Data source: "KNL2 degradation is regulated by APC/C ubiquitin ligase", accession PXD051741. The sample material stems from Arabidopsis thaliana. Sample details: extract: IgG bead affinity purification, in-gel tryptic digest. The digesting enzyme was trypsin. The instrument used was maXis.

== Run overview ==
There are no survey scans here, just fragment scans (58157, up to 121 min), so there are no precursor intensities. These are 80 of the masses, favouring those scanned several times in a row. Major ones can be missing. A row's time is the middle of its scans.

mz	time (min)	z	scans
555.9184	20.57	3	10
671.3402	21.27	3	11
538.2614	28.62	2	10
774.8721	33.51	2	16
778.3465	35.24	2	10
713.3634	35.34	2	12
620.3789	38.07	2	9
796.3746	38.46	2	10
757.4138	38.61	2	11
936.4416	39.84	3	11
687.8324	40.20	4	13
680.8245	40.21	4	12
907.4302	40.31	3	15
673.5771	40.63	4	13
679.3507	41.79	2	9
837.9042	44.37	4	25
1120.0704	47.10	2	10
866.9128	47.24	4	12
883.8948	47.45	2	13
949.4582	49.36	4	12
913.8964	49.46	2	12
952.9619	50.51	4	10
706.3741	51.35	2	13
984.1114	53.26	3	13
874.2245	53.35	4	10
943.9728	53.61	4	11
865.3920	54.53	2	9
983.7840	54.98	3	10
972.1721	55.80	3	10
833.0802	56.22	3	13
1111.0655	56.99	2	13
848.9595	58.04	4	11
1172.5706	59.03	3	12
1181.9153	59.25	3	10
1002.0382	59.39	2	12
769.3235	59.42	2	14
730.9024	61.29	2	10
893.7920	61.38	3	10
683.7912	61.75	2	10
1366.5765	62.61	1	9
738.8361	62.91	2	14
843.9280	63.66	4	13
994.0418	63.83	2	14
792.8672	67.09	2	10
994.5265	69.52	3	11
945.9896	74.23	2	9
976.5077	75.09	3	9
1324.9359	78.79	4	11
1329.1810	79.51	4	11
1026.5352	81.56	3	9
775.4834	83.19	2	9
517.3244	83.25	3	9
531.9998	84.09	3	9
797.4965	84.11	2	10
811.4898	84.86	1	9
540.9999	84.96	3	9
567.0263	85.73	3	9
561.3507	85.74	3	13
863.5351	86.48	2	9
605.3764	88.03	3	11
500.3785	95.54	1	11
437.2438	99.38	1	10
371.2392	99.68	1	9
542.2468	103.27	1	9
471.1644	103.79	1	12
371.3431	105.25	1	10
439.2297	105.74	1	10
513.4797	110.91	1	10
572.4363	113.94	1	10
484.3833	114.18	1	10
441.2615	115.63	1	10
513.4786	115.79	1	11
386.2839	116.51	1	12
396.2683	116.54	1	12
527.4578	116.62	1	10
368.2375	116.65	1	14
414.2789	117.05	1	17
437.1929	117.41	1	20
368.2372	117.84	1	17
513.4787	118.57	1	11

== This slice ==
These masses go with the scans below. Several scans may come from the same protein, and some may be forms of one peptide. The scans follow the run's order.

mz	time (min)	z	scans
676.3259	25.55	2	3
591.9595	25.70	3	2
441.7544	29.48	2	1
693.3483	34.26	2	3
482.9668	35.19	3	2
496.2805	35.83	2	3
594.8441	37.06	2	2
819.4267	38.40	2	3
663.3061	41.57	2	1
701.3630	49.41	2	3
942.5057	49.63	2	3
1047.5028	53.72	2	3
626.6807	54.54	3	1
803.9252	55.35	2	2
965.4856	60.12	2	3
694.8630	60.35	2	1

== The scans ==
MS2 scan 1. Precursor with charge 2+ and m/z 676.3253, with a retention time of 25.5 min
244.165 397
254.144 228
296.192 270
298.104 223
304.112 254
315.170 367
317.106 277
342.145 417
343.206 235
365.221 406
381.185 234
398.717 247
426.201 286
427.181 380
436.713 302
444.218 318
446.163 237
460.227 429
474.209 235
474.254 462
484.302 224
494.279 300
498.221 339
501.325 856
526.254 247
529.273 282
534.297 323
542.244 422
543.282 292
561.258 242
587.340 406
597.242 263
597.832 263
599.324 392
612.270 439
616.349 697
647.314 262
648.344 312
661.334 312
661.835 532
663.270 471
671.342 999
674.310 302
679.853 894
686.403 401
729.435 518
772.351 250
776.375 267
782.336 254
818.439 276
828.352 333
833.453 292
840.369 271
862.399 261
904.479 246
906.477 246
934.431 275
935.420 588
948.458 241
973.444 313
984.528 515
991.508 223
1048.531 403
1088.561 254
Explained peaks:
y2	244.165
y4	474.254
y5	587.340
y6	686.403
y8	904.479
y9	991.508
y10	1048.531
b3	304.112
y10-CH4SO	984.528
What it could be:
1. SDTGSAM(ox)VLTEPK 90%

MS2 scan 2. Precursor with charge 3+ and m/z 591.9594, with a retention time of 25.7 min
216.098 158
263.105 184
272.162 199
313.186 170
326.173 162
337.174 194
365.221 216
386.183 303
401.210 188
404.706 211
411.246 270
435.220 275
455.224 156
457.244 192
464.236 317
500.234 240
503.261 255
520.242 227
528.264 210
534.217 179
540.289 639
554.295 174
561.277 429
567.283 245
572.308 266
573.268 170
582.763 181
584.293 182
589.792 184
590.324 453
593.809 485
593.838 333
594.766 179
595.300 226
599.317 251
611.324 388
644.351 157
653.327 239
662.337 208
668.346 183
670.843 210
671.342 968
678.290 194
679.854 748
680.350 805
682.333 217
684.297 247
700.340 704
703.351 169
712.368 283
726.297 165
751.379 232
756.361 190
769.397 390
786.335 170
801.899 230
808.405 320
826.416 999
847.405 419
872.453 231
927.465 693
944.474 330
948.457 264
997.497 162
Explained peaks:
y3	411.246
y4	540.289
y5	611.324
y6	712.368
y7	769.397
y8	826.416
y9	927.465
y9²⁺	464.236
b3	386.183
b7	700.340
b8	847.405
b9	948.457
y7-H2O	751.379
y8-H2O	808.405
y8-H2O²⁺	404.706
b7-H2O	682.333
b12-H2O²⁺	573.268
TGG internal	216.098
What it could be:
1. TFHTGGVFTGGTAEHVR 99%

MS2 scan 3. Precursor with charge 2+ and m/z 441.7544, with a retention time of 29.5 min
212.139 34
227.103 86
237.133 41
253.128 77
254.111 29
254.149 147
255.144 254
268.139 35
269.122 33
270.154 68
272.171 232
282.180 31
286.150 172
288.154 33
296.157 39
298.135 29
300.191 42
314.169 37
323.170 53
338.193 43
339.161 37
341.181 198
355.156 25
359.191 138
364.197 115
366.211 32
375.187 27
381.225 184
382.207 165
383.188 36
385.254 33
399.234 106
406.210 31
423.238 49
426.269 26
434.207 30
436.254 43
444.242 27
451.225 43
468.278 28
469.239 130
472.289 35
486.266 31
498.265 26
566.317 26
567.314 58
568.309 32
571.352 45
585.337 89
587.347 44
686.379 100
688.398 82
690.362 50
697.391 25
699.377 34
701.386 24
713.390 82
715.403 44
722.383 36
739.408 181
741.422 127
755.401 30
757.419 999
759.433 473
Explained peaks:
y3	385.254
y4	472.289
b3	298.135
b5	498.265
What it could be:
1. (ac)-APSLSPIR 80%
2. (ac)-APSLSIPR 10%

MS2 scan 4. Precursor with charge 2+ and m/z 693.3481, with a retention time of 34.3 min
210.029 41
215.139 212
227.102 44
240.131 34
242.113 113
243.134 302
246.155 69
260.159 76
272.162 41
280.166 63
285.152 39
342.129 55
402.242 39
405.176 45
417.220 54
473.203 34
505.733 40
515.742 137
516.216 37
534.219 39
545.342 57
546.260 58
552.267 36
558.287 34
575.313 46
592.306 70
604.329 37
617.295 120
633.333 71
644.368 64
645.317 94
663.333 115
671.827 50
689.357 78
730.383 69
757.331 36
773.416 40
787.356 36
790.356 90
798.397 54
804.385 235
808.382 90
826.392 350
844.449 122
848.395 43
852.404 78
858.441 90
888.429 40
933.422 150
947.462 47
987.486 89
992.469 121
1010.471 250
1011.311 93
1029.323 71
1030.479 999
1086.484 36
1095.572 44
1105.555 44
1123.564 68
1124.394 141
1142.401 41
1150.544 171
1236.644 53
Explained peaks:
y2	246.155
y5	575.313
y6	689.357
y7	804.385
y8	933.422
y9	1030.479
y9²⁺	515.742
b2	243.134
y5-NH3	558.287
y7-NH3	787.356
a2	215.139
PED internal	342.129
What it could be:
1. ELLPEDNTVEAR 99%

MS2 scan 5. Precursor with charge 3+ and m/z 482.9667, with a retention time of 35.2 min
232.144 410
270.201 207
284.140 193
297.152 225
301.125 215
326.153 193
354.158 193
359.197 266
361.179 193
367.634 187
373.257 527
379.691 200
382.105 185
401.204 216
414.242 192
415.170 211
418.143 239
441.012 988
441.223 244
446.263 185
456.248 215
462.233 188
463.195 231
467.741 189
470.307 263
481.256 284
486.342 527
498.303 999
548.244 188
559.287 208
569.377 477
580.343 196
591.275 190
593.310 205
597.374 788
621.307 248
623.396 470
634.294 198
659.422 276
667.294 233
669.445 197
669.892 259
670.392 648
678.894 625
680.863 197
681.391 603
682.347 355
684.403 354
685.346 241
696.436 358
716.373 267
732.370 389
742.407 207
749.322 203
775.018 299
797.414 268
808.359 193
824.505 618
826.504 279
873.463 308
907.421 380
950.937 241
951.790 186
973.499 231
Explained peaks:
y3	373.257
y4	486.342
y5	623.396
b4	498.303
b5	597.374
b6	696.436
b7	824.505
b5-NH3	580.343
a4	470.307
a5	569.377
EVVQ internal	456.248
What it could be:
1. RLVEVVQHIVVR 99%

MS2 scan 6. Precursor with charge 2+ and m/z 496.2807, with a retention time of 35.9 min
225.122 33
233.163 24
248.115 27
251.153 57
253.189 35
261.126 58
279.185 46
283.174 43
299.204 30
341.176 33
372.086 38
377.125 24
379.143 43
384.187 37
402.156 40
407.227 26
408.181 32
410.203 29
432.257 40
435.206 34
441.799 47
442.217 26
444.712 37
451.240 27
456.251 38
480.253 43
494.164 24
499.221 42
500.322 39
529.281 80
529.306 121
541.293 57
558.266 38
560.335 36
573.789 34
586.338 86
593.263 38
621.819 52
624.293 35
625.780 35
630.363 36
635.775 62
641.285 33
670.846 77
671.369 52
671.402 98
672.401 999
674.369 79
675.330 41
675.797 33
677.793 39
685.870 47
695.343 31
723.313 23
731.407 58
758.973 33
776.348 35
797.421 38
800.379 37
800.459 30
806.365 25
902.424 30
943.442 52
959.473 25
Explained peaks:
y4	432.257
y5	529.306
y6	630.363
y7	731.407
a2	233.163
What it could be:
1. FLTTPSIGR 75%

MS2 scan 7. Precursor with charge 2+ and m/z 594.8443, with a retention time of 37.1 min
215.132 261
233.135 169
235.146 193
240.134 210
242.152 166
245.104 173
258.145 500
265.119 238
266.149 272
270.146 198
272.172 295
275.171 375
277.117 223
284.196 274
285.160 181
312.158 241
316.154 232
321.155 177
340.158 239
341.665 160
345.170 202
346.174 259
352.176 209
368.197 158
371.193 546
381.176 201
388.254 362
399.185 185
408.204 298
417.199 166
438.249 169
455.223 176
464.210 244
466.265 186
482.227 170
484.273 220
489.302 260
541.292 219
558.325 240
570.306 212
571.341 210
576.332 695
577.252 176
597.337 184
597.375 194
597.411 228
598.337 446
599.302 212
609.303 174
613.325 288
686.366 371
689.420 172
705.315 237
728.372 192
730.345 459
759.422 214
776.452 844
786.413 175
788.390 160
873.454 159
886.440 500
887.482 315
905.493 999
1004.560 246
Explained peaks:
y2	275.171
y3	388.254
y4	489.302
y5	576.332
y6	689.420
y7	776.452
y8	905.493
y9	1004.560
b3	284.196
y2-NH3	258.145
y5-H2O	558.325
y7-NH3	759.422
y8-H2O	887.482
ESLS internal	417.199
What it could be:
1. ALVESLSTIQK 99%

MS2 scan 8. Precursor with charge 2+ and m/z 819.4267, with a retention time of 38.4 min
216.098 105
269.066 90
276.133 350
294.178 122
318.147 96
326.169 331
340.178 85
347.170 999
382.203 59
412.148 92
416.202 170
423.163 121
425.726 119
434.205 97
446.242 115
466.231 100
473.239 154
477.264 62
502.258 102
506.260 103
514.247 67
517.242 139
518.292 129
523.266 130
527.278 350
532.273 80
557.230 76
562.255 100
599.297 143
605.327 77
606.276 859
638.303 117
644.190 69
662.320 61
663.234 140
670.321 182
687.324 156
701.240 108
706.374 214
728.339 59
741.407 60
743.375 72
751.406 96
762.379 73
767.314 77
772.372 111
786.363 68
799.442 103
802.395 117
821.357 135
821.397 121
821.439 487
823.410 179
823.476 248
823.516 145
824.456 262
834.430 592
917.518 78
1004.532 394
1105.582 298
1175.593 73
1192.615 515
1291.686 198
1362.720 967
Explained peaks:
y4	518.292
y5	605.327
y6	706.374
y7	834.430
y9	1004.532
y10	1105.582
y11	1192.615
y12	1291.686
y13	1362.720
b2	276.133
b3	347.170
b4	446.242
y11-NH3	1175.593
What it could be:
1. FQAVSTGIQTSETLR 99%

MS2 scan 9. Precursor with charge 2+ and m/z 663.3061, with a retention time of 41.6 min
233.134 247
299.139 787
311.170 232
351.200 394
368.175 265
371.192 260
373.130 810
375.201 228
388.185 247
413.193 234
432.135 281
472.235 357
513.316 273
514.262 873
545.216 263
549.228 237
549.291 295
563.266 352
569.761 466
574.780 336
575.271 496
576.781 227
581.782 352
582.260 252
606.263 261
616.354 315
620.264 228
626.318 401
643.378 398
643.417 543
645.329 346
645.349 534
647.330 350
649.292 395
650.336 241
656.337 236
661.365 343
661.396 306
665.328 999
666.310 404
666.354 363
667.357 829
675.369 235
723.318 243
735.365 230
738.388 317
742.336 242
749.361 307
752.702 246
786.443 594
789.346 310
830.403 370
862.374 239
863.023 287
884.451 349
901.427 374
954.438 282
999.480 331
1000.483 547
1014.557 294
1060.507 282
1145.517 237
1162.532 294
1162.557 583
Explained peaks:
y3	351.200
y4	514.262
y7	884.451
y8	999.480
y9	1162.532
y9²⁺	581.782
y6-NH3	738.388
y9-NH3	1145.517
a2	299.139
What it could be:
1. YYDEQIYGFK 99%

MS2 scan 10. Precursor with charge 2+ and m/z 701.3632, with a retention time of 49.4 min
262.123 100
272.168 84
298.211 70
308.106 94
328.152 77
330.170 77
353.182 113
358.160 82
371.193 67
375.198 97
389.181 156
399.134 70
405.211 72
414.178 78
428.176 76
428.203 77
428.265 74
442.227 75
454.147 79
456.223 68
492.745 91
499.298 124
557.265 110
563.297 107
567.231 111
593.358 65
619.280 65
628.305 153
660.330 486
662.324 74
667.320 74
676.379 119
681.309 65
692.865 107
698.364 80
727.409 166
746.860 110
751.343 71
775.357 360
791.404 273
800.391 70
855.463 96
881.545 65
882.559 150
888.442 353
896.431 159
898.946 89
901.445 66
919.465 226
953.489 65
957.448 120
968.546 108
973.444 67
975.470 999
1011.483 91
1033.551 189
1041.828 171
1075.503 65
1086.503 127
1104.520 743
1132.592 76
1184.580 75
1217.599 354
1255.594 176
Explained peaks:
y5	660.330
y6	775.357
y7	888.442
y8	975.470
y9	1104.520
y10	1217.599
b3	298.211
y9-H2O	1086.503
LDE internal	358.160
What it could be:
1. ALLESLDELNER 99%

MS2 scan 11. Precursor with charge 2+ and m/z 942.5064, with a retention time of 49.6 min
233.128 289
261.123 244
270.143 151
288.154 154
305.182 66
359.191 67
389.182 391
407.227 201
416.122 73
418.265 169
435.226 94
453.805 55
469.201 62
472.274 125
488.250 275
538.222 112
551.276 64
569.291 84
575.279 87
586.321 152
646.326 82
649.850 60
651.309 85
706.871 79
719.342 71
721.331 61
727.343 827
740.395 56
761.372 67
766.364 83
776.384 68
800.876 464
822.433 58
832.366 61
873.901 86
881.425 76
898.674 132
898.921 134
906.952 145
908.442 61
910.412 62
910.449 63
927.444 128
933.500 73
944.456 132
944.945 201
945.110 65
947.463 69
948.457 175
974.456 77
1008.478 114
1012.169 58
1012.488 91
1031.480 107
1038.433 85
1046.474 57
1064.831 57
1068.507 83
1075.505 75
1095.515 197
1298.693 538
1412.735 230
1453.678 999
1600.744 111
Explained peaks:
y3	305.182
y4	418.265
y12	1298.693
y12²⁺	649.850
y13	1412.735
y13²⁺	706.871
b4	359.191
b5	472.274
b6	586.321
y3-NH3	288.154
b6-NH3	569.291
b9-H2O	908.442
precursor-H2O²⁺	933.500
What it could be:
1. STGLLNPDQAQEVIITGK 90%

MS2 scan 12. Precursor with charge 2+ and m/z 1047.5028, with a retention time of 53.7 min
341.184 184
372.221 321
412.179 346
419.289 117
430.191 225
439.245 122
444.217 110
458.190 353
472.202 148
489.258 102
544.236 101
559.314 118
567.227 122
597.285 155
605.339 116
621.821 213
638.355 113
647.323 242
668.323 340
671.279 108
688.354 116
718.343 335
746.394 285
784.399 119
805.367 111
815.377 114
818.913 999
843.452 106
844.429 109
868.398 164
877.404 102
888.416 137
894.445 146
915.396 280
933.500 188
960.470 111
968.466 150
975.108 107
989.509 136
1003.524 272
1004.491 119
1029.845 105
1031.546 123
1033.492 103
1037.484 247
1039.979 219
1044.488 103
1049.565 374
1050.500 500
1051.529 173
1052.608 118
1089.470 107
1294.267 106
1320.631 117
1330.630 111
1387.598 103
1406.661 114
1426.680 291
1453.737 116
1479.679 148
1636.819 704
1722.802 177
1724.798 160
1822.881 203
Explained peaks:
y3	372.221
y8	843.452
y13	1426.680
y15	1636.819
y15²⁺	818.913
b5	458.190
b7	668.323
b17	1722.802
a5	430.191
What it could be:
1. EGN(deam)GVPIGSYEFDTAALPQK 35%

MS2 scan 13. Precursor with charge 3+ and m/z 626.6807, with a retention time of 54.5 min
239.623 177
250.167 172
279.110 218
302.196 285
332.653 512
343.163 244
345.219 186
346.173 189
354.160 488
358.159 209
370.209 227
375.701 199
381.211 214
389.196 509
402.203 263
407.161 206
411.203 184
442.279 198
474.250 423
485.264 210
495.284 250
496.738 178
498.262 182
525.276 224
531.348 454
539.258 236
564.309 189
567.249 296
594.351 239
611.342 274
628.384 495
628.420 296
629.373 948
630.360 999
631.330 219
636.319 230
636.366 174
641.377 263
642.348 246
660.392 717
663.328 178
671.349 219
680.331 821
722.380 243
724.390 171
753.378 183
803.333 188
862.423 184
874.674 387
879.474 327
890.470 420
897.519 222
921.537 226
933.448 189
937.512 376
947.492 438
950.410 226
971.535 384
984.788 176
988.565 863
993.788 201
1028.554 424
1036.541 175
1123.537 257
Explained peaks:
y5	531.348
y6	660.392
y9	988.565
b5	567.249
b6	680.331
b7²⁺	389.196
b8	890.470
y9-NH3	971.535
a5	539.258
What it could be:
1. DKHADIPITNLEALLSK 90%

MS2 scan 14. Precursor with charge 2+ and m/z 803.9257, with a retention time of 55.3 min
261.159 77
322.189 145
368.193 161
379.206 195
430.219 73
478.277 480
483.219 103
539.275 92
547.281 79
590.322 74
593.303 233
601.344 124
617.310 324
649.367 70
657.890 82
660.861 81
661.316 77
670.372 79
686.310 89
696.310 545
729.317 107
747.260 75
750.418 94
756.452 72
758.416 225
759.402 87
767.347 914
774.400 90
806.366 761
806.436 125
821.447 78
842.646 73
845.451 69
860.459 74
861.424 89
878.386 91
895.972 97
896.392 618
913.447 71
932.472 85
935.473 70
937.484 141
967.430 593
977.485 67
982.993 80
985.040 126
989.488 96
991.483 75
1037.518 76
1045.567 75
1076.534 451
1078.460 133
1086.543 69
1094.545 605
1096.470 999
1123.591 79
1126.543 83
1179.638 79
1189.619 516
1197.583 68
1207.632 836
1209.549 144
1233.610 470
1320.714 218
Explained peaks:
y5	661.316
y6	774.400
y7	861.424
y8	989.488
y10	1233.610
y10²⁺	617.310
b2	261.159
What it could be:
1. FLIPFQSIQEQEK 90%

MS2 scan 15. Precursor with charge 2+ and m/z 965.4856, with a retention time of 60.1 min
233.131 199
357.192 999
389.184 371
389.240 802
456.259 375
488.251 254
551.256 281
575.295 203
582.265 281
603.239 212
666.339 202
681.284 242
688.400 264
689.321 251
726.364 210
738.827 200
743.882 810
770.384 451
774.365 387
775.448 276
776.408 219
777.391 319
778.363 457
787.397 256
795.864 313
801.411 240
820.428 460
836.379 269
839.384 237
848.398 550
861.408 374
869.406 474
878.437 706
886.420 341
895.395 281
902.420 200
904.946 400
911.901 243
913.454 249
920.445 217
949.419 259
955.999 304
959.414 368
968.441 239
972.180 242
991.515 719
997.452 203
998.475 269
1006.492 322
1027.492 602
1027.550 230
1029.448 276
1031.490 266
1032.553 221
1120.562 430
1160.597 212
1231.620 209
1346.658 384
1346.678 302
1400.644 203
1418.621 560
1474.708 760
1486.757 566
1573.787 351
Explained peaks:
y3	389.240
y5	688.400
y9	1160.597
y10	1231.620
y11	1346.658
y12	1474.708
y13	1573.787
y13²⁺	787.397
b3	357.192
b4	456.259
b7	770.384
b9	1027.492
What it could be:
1. GWLVQDAEQQSWILEK 99%

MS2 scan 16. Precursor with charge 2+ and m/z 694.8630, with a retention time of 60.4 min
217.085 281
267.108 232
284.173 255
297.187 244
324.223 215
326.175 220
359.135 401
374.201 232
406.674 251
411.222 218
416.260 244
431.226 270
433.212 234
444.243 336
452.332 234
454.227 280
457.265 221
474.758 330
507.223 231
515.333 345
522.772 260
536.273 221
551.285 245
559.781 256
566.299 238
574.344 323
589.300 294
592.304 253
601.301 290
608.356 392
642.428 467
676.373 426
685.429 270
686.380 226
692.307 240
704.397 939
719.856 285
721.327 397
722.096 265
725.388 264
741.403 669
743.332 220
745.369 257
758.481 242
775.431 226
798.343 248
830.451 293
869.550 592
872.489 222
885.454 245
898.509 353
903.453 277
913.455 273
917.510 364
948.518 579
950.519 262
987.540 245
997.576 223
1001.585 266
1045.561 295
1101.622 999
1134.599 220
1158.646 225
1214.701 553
Explained peaks: no assignments
What it could be: no confident match

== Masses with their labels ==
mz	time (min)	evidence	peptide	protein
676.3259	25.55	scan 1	SDTGSAM(ox)VLTEPK	Knl1 C-terminal RWD domain-containing protein (A0A5S9WX27)
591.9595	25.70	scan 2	TFHTGGVFTGGTAEHVR	rpoC2
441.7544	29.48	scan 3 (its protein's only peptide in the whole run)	(ac)-APSLSPIR (uncertain)	At1g62600 (or a close relative), if the peptide is right (rests on one peptide)
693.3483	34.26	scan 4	ELLPEDNTVEAR	Knl1 C-terminal RWD domain-containing protein (A0A5S9WX27)
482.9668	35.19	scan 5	RLVEVVQHIVVR	rpoC2
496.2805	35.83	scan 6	FLTTPSIGR (uncertain)	Knl1 C-terminal RWD domain-containing protein (A0A5S9WX27), if the peptide is right
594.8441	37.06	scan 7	ALVESLSTIQK	Knl1 C-terminal RWD domain-containing protein (A0A5S9WX27)
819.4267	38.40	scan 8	FQAVSTGIQTSETLR	Knl1 C-terminal RWD domain-containing protein (A0A5S9WX27)
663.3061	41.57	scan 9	YYDEQIYGFK	KIN14B
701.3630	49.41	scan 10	ALLESLDELNER	KIN14B
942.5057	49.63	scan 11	STGLLNPDQAQEVIITGK	Knl1 C-terminal RWD domain-containing protein (A0A5S9WX27)
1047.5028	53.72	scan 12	EGN(deam)GVPIGSYEFDTAALPQK (only a guess)	J domain-containing protein (A0A5S9Y5C8), if the peptide is right
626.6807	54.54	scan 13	DKHADIPITNLEALLSK	Knl1 C-terminal RWD domain-containing protein (A0A5S9WX27)
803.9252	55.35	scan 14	FLIPFQSIQEQEK	rpoC2
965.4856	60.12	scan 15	GWLVQDAEQQSWILEK	rpoC2
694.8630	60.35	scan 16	unknown	-

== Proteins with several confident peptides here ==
- Scans 1, 4, 7, 8, 11 and 13: 6 peptides of Knl1 C-terminal RWD domain-containing protein (C24_LOCUS7345, A0A5S9WX27). These scans cover residues 202-214, 265-276, 349-359, 407-423, 910-924 and 938-955 of its 1227 residues. Scan 6 may belong here too.
- Scans 2, 5, 14 and 15: 4 peptides of DNA-directed RNA polymerase subunit beta'' (rpoC2, P56764). These scans cover residues 69-84, 205-216, 339-355 and 577-589 of its 1376 residues.
- Scans 9 and 10: 2 peptides of Kinesin-like protein KIN-14B (KIN14B, Q9FKP4). These scans cover residues 832-841 and 1079-1090 of its 1264 residues.